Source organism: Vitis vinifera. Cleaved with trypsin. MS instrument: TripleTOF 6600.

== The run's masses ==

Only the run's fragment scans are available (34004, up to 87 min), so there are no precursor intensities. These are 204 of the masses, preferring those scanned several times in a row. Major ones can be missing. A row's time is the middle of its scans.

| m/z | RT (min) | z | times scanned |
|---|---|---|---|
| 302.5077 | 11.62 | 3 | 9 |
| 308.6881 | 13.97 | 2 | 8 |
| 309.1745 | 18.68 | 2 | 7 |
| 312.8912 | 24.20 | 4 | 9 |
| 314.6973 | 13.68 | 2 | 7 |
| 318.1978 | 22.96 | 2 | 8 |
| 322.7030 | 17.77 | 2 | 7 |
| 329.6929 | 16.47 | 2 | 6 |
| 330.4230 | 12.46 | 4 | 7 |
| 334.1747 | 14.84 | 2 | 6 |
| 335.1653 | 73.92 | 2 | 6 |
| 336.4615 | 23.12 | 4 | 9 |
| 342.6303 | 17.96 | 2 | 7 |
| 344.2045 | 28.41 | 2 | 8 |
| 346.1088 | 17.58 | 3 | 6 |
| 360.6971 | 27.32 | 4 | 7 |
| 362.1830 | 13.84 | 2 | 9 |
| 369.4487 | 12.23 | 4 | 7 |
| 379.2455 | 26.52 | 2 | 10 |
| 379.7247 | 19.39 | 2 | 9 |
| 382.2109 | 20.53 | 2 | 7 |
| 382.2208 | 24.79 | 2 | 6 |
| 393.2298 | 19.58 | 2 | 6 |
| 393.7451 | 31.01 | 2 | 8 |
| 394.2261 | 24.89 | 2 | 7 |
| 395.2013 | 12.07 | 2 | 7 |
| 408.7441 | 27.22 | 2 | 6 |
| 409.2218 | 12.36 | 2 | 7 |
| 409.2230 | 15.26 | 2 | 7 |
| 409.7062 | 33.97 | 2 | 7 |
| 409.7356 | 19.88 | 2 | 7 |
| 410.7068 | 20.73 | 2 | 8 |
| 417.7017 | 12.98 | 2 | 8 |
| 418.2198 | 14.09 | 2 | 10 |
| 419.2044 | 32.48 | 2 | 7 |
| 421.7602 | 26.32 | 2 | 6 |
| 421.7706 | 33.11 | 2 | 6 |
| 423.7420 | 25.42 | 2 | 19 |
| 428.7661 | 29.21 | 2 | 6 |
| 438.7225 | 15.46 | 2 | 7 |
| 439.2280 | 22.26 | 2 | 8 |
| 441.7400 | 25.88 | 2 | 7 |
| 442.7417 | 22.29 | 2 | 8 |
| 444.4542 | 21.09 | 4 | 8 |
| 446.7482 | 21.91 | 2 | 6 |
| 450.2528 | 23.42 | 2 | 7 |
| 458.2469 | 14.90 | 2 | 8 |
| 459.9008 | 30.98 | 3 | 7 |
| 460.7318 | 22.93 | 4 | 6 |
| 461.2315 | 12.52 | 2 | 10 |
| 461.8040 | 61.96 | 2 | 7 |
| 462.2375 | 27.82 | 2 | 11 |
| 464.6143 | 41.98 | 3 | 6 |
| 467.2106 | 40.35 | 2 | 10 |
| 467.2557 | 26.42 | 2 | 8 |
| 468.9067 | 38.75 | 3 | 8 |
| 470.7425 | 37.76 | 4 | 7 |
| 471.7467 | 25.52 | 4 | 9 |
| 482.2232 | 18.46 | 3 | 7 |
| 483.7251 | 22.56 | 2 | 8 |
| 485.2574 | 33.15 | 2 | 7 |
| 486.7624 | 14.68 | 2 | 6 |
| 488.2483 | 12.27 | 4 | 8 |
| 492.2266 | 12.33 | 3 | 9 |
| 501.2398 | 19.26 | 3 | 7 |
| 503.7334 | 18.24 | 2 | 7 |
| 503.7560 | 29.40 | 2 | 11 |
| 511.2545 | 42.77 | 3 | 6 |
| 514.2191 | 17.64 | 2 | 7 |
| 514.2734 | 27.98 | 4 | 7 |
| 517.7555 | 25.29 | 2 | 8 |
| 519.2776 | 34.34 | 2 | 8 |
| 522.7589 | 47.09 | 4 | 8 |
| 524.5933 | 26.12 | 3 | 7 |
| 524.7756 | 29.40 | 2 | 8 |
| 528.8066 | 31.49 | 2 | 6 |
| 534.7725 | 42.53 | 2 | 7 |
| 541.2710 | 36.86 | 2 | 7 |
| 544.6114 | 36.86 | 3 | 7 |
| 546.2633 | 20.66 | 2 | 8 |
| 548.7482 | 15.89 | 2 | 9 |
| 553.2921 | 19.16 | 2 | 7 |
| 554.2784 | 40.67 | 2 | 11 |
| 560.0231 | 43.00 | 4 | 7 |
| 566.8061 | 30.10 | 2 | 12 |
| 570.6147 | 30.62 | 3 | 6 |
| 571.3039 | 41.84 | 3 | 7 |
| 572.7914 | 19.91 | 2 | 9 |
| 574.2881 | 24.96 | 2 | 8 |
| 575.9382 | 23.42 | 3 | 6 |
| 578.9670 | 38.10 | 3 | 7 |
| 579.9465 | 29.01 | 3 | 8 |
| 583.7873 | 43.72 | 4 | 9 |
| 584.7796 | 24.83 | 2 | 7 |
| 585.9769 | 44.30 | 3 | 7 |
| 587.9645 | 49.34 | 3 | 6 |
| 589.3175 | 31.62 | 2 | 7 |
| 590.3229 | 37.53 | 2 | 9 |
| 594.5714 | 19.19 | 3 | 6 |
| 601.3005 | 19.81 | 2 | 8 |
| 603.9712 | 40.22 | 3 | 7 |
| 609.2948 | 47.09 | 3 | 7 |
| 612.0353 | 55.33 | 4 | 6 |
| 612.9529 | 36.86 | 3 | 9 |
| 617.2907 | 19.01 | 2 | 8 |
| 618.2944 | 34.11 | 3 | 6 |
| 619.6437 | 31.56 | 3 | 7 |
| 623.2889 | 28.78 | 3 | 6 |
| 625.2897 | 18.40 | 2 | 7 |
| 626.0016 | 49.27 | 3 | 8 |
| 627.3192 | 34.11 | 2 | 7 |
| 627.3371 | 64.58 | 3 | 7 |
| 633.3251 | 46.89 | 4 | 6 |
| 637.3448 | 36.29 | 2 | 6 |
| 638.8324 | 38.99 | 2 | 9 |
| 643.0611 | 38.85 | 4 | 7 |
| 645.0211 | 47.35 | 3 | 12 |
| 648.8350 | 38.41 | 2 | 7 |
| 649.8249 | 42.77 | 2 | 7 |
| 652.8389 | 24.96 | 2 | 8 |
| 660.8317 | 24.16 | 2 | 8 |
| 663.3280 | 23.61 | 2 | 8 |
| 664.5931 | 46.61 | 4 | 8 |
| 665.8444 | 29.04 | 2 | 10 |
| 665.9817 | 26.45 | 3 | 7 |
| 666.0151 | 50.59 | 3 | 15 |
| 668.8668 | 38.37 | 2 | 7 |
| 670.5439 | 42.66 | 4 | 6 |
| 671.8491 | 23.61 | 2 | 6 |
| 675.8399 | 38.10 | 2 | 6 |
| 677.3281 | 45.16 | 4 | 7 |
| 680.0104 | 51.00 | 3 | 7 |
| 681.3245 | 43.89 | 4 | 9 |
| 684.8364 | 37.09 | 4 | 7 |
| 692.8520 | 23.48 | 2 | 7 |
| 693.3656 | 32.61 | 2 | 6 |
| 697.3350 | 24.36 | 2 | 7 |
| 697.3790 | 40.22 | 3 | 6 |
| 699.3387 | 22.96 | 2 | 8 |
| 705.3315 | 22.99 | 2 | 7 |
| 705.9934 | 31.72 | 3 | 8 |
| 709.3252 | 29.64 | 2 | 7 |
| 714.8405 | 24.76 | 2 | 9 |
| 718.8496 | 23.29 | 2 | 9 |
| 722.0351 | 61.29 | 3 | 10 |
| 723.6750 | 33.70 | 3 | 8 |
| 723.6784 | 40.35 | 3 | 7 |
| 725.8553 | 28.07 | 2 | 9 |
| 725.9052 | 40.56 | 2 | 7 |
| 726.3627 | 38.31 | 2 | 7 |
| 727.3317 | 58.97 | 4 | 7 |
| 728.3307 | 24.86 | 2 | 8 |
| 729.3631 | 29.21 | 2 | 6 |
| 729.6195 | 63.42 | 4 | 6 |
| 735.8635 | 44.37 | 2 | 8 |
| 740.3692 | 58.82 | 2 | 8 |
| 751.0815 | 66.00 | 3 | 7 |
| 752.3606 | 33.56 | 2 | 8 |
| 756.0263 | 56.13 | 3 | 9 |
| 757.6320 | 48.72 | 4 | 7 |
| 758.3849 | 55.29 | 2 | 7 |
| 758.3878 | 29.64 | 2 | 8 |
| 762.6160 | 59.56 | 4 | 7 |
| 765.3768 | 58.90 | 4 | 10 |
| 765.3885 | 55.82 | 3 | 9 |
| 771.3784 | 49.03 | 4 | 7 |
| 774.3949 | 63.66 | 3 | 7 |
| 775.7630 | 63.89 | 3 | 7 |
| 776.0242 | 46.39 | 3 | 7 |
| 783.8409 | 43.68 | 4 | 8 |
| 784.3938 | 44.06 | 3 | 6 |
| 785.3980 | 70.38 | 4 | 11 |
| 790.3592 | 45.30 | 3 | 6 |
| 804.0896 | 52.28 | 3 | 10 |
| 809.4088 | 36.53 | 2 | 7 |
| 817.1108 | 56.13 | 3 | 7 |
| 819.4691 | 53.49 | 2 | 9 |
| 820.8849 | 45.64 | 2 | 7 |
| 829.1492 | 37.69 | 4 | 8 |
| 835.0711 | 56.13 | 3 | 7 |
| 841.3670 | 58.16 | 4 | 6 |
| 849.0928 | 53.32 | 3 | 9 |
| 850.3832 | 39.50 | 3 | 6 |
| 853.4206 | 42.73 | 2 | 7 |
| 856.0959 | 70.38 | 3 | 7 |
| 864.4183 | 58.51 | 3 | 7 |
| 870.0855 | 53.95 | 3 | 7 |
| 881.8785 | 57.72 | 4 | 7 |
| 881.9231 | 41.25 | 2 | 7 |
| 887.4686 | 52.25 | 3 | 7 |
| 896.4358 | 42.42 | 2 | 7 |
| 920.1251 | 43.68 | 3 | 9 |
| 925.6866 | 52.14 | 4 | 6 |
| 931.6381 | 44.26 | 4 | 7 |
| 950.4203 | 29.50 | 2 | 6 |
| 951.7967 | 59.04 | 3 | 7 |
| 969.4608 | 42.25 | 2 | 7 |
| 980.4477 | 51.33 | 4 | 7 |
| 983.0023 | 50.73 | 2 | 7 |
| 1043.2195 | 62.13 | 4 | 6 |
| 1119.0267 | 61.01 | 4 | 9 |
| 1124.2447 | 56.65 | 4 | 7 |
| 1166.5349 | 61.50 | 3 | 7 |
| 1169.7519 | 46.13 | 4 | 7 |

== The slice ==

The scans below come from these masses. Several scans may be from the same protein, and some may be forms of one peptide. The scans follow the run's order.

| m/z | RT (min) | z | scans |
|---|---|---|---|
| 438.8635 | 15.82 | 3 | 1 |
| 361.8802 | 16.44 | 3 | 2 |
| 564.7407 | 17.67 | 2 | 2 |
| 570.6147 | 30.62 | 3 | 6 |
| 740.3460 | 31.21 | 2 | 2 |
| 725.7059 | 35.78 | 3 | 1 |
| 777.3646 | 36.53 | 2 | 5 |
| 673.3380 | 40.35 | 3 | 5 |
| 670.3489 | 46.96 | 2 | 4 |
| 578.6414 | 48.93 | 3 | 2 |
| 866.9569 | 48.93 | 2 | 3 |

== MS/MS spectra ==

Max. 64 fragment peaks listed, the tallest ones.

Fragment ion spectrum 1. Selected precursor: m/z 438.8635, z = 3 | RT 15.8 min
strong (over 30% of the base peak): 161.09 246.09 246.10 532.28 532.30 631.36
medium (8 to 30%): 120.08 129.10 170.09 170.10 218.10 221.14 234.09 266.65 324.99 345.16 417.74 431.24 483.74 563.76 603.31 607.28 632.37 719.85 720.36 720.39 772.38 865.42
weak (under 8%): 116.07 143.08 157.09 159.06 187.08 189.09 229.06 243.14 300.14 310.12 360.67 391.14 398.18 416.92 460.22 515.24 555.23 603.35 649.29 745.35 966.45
Ranking:
  TSC[Carbamidomethyl]TFDAN[Deamidated]GRGK (prob. 0.75)
Source protein: Putative thaumatin-like protein (Tl1, Q9M4G6), if the peptide is right
What each peak is:
immonium F	120.08
y1-H2O	129.10
a2	161.09
b2	189.09
y5++	266.65
y9++	483.74
y5-NH3	515.24
y5	532.28
y10-NH3++	555.23
y10++	563.76
y6	603.31
y11++	607.28
y8	865.42
y9	966.45

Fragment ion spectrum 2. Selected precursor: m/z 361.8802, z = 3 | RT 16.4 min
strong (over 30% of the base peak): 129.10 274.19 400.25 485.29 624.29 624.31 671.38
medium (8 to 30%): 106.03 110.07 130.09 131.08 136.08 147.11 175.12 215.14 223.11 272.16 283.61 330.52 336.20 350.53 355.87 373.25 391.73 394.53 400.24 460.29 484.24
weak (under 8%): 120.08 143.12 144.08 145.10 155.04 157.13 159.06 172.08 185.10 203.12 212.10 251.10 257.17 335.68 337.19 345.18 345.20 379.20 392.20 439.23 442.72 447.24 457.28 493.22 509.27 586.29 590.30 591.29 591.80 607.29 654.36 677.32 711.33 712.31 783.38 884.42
Ranking:
  NGIKPNSVVR (prob. 0.99)
Source protein: Alpha-amylase (VitviT2T_003515, A0ABY9BNL8)
What each peak is:
a2	144.08
b2-NH3	155.04
y1	175.12
a3	257.17
y2	274.19
y6++	336.20
precursor-H2O+++	355.87
y3	373.25
y7-NH3++	391.73
y7++	400.25
y4	460.29
y9++	485.29
y6-NH3	654.36
y6	671.38

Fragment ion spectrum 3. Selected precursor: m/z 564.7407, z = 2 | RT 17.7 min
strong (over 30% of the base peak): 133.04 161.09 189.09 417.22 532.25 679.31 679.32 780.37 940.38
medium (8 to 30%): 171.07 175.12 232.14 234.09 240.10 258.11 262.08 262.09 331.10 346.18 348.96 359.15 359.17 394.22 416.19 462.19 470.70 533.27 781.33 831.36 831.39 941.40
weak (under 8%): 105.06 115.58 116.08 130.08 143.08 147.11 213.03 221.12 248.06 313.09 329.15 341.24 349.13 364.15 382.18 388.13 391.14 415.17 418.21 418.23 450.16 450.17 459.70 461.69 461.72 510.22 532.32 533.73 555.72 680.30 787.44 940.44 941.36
Ranking:
  TSC[Carbamidomethyl]TFDANGR (prob. 0.99)
Source protein: Putative thaumatin-like protein (Tl1, Q9M4G6)
What each peak is:
immonium C(cam)	133.04
a2	161.09
b2-H2O	171.07
y1	175.12
b2	189.09
y2	232.14
int. C[Carbamidomethyl]T-CO	234.09
y5-NH3++	258.11
int. C[Carbamidomethyl]T	262.09
y3-NH3	329.15
b3-H2O	331.10
y3	346.18
b3	349.13
int. TFD	364.15
y7-NH3++	382.18
y4	417.22
y4 iso1	418.23
b4	450.16
y8-H2O++	461.69
y8-NH3++	462.19
y8++	470.70
y5	532.25
precursor-H2O++	555.72
y6	679.32
y7	780.37
y8	940.38
y8 iso1	941.40

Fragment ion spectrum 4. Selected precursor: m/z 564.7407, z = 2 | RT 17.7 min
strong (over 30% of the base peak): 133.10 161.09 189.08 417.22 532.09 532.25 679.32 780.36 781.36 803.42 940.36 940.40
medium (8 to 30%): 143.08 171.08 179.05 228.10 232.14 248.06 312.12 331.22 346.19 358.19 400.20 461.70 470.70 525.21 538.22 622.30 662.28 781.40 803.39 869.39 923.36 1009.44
Same precursor as scan 3 and at about the same time. Shared peaks include scan 3's y2, y3, y4, y5, y6, y7, y8 and y8++.
Ranking:
  TSC[Carbamidomethyl]TFDANGR (prob. 0.99)
Source protein: Putative thaumatin-like protein (Tl1, Q9M4G6)
What each peak is:
a2	161.09
b2-H2O	171.08
b2	189.08
y2	232.14
y3	346.19
y4-NH3	400.20
y4	417.22
y8-H2O++	461.70
y8++	470.70
y5	532.25
y6-NH3	662.28
y6	679.32
y7	780.36
y7 iso1	781.36
y8-NH3	923.36
y8	940.40
y9-H2O	1009.44

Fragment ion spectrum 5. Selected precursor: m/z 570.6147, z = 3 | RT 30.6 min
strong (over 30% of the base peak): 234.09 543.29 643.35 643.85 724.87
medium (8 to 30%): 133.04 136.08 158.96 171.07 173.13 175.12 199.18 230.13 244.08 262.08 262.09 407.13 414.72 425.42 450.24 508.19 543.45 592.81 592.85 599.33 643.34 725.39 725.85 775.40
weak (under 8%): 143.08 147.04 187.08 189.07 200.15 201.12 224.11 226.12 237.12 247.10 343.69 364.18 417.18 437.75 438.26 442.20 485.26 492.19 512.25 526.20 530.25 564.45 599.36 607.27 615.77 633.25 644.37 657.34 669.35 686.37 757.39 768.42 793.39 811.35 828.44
Ranking:
  C[Carbamidomethyl]TYTVWAAASPGGGRR (prob. 0.99)
Source protein: Putative thaumatin-like protein (Tl1, Q9M4G6)
What each peak is:
a1	133.04
int. AA	143.08
int. TV-CO	173.13
y1	175.12
int. TV	201.12
a2	234.09
b2-H2O	244.08
b2	262.08
y7++	343.69
int. YTV	364.18
b3-H2O	407.13
y9++	414.72
y10++	450.24
y5-NH3	485.26
b4-H2O	508.19
b4	526.20
y11++	543.29
y12++	592.81
y6	599.33
b5-H2O	607.27
y13++	643.34
y13++ iso1	643.85
y7-NH3	669.35
y7	686.37
y14++	724.87
y8	757.39
y15++	775.40
b6	811.35
y9	828.44

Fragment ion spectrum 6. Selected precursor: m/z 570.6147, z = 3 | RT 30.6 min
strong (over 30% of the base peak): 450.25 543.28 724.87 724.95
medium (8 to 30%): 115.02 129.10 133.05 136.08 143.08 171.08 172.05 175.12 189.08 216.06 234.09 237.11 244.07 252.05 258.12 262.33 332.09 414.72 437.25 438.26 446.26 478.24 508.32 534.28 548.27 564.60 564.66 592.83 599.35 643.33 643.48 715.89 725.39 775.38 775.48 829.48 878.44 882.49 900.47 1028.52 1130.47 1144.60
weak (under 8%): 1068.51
Same precursor as scan 5 and at about the same time. The peaks in common include that scan's y1, y9++, y10++, y11++, y13++ and y14++.
Ranking:
  C[Carbamidomethyl]TYTVWAAASPGGGRR (prob. 0.99)
Source protein: Putative thaumatin-like protein (Tl1, Q9M4G6)
What each peak is:
a1	133.05
immonium Y	136.08
y1	175.12
a2	234.09
b2-H2O	244.07
int. WA	258.12
y9++	414.72
y10++	450.25
y11-H2O++	534.28
y11++	543.28
precursor-H2O+++	564.60
y12++	592.83
y6	599.35
y13++	643.33
y14-H2O++	715.89
y14++	724.87
y15++	775.38
y11-NH3	1068.51

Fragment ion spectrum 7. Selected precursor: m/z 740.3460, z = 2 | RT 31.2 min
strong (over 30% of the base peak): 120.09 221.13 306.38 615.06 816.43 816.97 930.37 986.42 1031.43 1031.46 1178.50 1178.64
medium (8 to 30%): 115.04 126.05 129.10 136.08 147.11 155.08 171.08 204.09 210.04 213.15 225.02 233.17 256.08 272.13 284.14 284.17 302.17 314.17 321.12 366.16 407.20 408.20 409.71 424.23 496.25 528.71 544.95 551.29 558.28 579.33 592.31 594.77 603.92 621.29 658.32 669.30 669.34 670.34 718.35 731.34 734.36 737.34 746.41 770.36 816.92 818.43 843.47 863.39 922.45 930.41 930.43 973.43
Ranking:
  TSLFTC[Carbamidomethyl]TSGTNYK (prob. 0.99)
Source protein: Putative thaumatin-like protein (Tl1, Q9M4G6)
What each peak is:
y1-H2O	129.10
y1	147.11
b2-H2O	171.08
b3-H2O	284.17
b3	302.17
y3-NH3	407.20
y3	424.23
y6	669.30
precursor-H2O++	731.34
y7	770.36
y8	930.41
y9	1031.43
y10	1178.50

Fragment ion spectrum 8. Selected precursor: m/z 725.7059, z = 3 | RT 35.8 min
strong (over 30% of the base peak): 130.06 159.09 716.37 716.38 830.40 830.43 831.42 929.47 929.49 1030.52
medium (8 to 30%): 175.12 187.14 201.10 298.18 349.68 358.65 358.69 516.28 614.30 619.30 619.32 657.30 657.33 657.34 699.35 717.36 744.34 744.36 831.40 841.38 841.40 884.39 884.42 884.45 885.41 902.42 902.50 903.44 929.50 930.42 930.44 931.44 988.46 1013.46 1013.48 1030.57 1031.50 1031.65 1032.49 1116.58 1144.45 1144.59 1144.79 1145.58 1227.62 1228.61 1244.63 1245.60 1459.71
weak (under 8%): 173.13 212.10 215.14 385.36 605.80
Ranking:
  RLDSGQSWTITVNPGTTNAR selected as M+1 (prob. 0.90)
Source protein: Putative thaumatin-like protein (Tl1, Q9M4G6)
What each peak is:
immonium W	159.09
y1	175.12
int. TI-CO	187.14
int. NP	212.10
int. TI	215.14
y7-H2O++	349.68
y7++	358.69
b11-H2O++	614.30
y6	619.32
b6	657.33
y7-NH3	699.35
y7	716.37
b7	744.36
y8	830.40
y8 iso1	831.40
y8 iso1	831.42
y9	929.49
b8	930.44
b8 iso1	931.44
b9-H2O	1013.48
y10	1030.52
b9	1031.50
b9 iso1	1032.49
a10	1116.58
b10	1144.59
b10 iso1	1145.58
b11-H2O	1227.62
b11-NH3	1228.61
y12	1244.63
b11	1245.60

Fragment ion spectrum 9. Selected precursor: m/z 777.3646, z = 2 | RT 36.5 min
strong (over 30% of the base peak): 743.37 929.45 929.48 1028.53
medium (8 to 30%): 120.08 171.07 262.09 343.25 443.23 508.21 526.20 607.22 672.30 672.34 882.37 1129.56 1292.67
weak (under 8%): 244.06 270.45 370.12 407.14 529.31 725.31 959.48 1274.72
Relative to scan 5, this peptide measures about 156.11 Da lighter. Recurring here: scan 5's b2 and b4. Shifted by that mass: scan 5's y6 to 443.23 (y5 here), y9 to 672.34 (y8 here).
Ranking:
  C[Carbamidomethyl]TYTVWAAASPGGGR (prob. 0.99)
Source protein: Putative thaumatin-like protein (Tl1, Q9M4G6)
What each peak is:
b2-H2O	244.06
b2	262.09
b3-H2O	407.14
y5	443.23
b4-H2O	508.21
b4	526.20
y8	672.34
y9	743.37
b7	882.37
y10	929.45
y11	1028.53
y12	1129.56
y13	1292.67

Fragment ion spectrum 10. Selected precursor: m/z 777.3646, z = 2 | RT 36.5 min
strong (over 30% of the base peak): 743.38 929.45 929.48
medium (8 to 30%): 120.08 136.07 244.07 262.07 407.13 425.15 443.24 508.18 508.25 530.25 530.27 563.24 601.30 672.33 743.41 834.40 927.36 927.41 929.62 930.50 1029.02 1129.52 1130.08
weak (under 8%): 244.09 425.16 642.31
The same precursor as scan 9 and at about the same time. The peaks in common include scan 9's y5, y8, y9 and y10.
Ranking:
  C[Carbamidomethyl]TYTVWAAASPGGGR (prob. 0.99)
Source protein: Putative thaumatin-like protein (Tl1, Q9M4G6)
What each peak is:
b2-H2O	244.07
b3-H2O	407.13
b3	425.15
y5	443.24
b4-H2O	508.18
y6	530.27
y7	601.30
y8	672.33
y9	743.38
y10	929.45

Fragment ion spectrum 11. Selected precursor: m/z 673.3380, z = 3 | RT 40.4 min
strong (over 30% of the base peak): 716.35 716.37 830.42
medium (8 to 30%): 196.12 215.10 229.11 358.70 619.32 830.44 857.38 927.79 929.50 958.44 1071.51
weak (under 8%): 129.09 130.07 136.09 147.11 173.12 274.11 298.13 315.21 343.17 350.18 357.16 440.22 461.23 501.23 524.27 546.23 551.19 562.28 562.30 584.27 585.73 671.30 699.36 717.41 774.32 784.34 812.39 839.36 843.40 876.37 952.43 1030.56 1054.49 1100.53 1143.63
Ranking:
  LDSGQSWTITVNPGTTNAR (prob. 0.99)
Source protein: Putative thaumatin-like protein (Tl1, Q9M4G6)
What each peak is:
b2	229.11
b3-H2O	298.13
y3-NH3	343.17
y7-NH3++	350.18
y7++	358.70
y4	461.23
b5	501.23
y5	562.30
y6	619.32
y7-NH3	699.36
y7	716.37
b7	774.32
y8-H2O	812.39
y8	830.42
y16-NH3++	843.40
b8-H2O	857.38
y9	929.50
y10	1030.56
b10-H2O	1071.51
y11	1143.63

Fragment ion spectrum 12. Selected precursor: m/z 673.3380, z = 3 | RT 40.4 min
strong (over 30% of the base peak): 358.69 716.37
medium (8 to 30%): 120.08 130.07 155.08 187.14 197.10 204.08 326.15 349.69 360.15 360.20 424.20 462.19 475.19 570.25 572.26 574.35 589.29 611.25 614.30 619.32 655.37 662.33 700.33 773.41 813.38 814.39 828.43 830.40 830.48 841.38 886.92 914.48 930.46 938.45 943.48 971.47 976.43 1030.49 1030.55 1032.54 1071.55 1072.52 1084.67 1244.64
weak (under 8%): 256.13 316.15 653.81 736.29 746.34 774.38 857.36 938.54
The same precursor as scan 11 and at about the same time. The peaks in common include that scan's y6, y7, y7++, y8 and y10.
Ranking:
  LDSGQSWTITVNPGTTNAR (prob. 0.90)
Source protein: Putative thaumatin-like protein (Tl1, Q9M4G6)
What each peak is:
int. PG	155.08
int. PGT	256.13
b3	316.15
y7-H2O++	349.69
y7++	358.69
int. SGQS	360.15
y3	360.20
b6-H2O	570.25
y12-NH3++	614.30
y6	619.32
y7	716.37
y8-NH3	813.38
y15-H2O++	814.39
y8	830.40
b8-H2O	857.36
y17-NH3++	886.92
b9-NH3	971.47
y10	1030.55
b10-H2O	1071.55
b10-NH3	1072.52
y12	1244.64

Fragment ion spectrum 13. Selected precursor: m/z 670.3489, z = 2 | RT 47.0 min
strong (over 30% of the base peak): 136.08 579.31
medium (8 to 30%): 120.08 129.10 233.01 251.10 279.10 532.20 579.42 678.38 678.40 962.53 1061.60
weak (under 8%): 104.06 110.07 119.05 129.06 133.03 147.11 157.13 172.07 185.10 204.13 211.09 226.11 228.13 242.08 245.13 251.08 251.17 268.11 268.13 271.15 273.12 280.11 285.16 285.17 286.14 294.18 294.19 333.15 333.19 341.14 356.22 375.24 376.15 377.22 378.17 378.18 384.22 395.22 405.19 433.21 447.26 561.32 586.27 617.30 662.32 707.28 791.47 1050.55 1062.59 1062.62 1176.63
Ranking:
  YDVGNLVPSTFK (prob. 0.99)
Source protein: Alpha-amylase (VitviT2T_003515, A0ABY9BNL8)
What each peak is:
immonium F	120.08
y1-H2O	129.10
immonium Y	136.08
y1	147.11
int. GN	172.07
int. PS	185.10
a2	251.10
int. PST-H2O	268.13
int. VGN	271.15
b2	279.10
b2 iso1	280.11
int. GNL	285.16
int. PST	286.14
y2	294.18
y3-H2O	377.22
b3	378.17
int. VGNL	384.22
y3	395.22
int. PSTF	433.21
b5-NH3	532.20
y5-H2O	561.32
y5	579.31
b6	662.32
y6	678.38
y7	791.47
y9	962.53
y10	1061.60
y10 iso1	1062.59
y10 iso1	1062.62
y11	1176.63

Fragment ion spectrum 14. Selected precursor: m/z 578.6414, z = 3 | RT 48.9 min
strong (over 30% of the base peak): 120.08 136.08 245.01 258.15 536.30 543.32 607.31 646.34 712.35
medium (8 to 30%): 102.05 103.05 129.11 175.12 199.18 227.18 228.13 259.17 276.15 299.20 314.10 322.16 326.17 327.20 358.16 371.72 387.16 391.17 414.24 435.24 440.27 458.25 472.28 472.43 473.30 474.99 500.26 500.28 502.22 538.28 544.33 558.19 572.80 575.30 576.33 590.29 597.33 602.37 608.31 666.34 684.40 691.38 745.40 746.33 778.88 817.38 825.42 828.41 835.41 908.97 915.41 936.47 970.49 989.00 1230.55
Ranking:
  ILASDPDLYVAAIDEK selected as M+1 (prob. 0.99)
Source protein: Alpha-amylase (VitviT2T_003515, A0ABY9BNL8)
What each peak is:
immonium E	102.05
a2	199.18
b2	227.18
y2-H2O	258.15
y2	276.15
int. PDL	326.17
int. IDE	358.16
y3	391.17
a5	472.28
b5	500.28
y5	575.30
b6	597.33
y11-H2O++	608.31
y6	646.34
y12-NH3++	666.34
b7	712.35
y7	745.40
b8	825.42
b9-H2O	970.49

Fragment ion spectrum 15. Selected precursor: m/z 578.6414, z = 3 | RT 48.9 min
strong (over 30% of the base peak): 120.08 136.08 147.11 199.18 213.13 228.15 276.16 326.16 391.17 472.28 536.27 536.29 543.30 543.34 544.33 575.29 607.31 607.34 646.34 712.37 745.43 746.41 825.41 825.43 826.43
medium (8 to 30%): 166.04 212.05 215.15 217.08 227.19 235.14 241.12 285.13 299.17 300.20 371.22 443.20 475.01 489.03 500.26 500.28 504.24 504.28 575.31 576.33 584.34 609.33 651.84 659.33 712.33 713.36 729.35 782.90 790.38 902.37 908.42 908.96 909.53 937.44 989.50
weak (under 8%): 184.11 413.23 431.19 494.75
Ranking:
  ILASDPDLYVAAIDEK selected as M+1 (prob. 0.99)
Source protein: Alpha-amylase (VitviT2T_003515, A0ABY9BNL8)
What each peak is:
immonium Y	136.08
y1	147.11
a2	199.18
b2	227.19
y2	276.16
y3	391.17
a5	472.28
b5	500.28
y4	504.28
y5	575.31
y6	646.34
b7	712.37
y7	745.43
b8	825.43
b8 iso1	826.43

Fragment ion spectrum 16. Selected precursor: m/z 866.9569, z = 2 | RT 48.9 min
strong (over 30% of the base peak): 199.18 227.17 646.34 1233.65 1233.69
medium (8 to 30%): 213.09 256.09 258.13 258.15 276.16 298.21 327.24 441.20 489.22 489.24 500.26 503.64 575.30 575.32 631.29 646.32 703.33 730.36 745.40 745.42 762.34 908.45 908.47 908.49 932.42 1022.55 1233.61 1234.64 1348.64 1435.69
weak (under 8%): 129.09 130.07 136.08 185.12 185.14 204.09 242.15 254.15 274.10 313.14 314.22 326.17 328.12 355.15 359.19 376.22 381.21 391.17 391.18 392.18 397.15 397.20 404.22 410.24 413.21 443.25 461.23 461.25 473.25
Ranking:
  ILASDPDLYVAAIDEK (prob. 0.99)
Source protein: Alpha-amylase (VitviT2T_003515, A0ABY9BNL8)
What each peak is:
a2	199.18
int. DP	213.09
b2	227.17
int. VAA	242.15
y2-H2O	258.15
y2	276.16
b3	298.21
int. PDL	326.17
int. LYV	376.22
y3	391.18
int. DLY	392.18
int. DPDL	441.20
b5	500.26
y5	575.30
y6	646.34
y7	745.40
y8	908.47
y11	1233.65
y11 iso1	1234.64
y12	1348.64
y13	1435.69

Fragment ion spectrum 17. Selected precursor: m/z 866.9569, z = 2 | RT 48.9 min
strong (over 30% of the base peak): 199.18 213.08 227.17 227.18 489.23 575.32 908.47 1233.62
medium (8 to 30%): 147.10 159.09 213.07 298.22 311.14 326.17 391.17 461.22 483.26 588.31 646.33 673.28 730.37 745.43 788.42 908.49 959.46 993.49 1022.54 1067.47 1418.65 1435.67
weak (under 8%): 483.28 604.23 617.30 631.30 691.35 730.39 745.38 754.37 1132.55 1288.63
The same precursor as scan 16 and at about the same time. Shared peaks include that scan's b2, b3, y6, y8, y11 and y13.
Ranking:
  ILASDPDLYVAAIDEK (prob. 0.99)
Source protein: Alpha-amylase (VitviT2T_003515, A0ABY9BNL8)
What each peak is:
a2	199.18
int. DP	213.08
b2	227.17
b3	298.22
int. PDL	326.17
y3	391.17
int. PDLY	489.23
y5	575.32
y11++	617.30
y6	646.33
y14-NH3++	745.38
y7	745.43
y8	908.47
y11	1233.62
y13-NH3	1418.65
y13	1435.67

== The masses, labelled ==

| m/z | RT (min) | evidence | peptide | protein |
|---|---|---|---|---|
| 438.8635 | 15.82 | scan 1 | TSC[Carbamidomethyl]TFDAN[Deamidated]GRGK (uncertain) | Tl1, if the peptide is right |
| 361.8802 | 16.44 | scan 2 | NGIKPNSVVR | Alpha-amylase (A0ABY9BNL8) |
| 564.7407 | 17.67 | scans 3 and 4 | TSC[Carbamidomethyl]TFDANGR | Tl1 |
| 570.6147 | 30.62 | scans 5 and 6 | C[Carbamidomethyl]TYTVWAAASPGGGRR | Tl1 |
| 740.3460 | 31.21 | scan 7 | TSLFTC[Carbamidomethyl]TSGTNYK | Tl1 |
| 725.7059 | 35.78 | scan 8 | RLDSGQSWTITVNPGTTNAR selected as M+1 | Tl1 |
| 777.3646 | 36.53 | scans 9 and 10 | C[Carbamidomethyl]TYTVWAAASPGGGR | Tl1 |
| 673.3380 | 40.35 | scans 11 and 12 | LDSGQSWTITVNPGTTNAR | Tl1 |
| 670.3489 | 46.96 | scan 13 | YDVGNLVPSTFK | Alpha-amylase (A0ABY9BNL8) |
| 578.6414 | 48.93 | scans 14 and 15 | ILASDPDLYVAAIDEK selected as M+1 | Alpha-amylase (A0ABY9BNL8) |
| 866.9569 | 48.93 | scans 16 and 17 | ILASDPDLYVAAIDEK | Alpha-amylase (A0ABY9BNL8) |

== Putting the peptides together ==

- Scans 2, 13, 14, 15, 16 and 17: 3 peptides of Alpha-amylase (VitviT2T_003515, A0ABY9BNL8). These scans cover residues 365-390 and 399-410 of its 424 residues.
- Scans 3, 4, 5, 6, 7, 8, 9, 10, 11 and 12: 6 peptides of Putative thaumatin-like protein (Tl1, Q9M4G6). These scans cover residues 33-67, 72-81 and 205-217 of its 222 residues. Scan 1 may belong here too.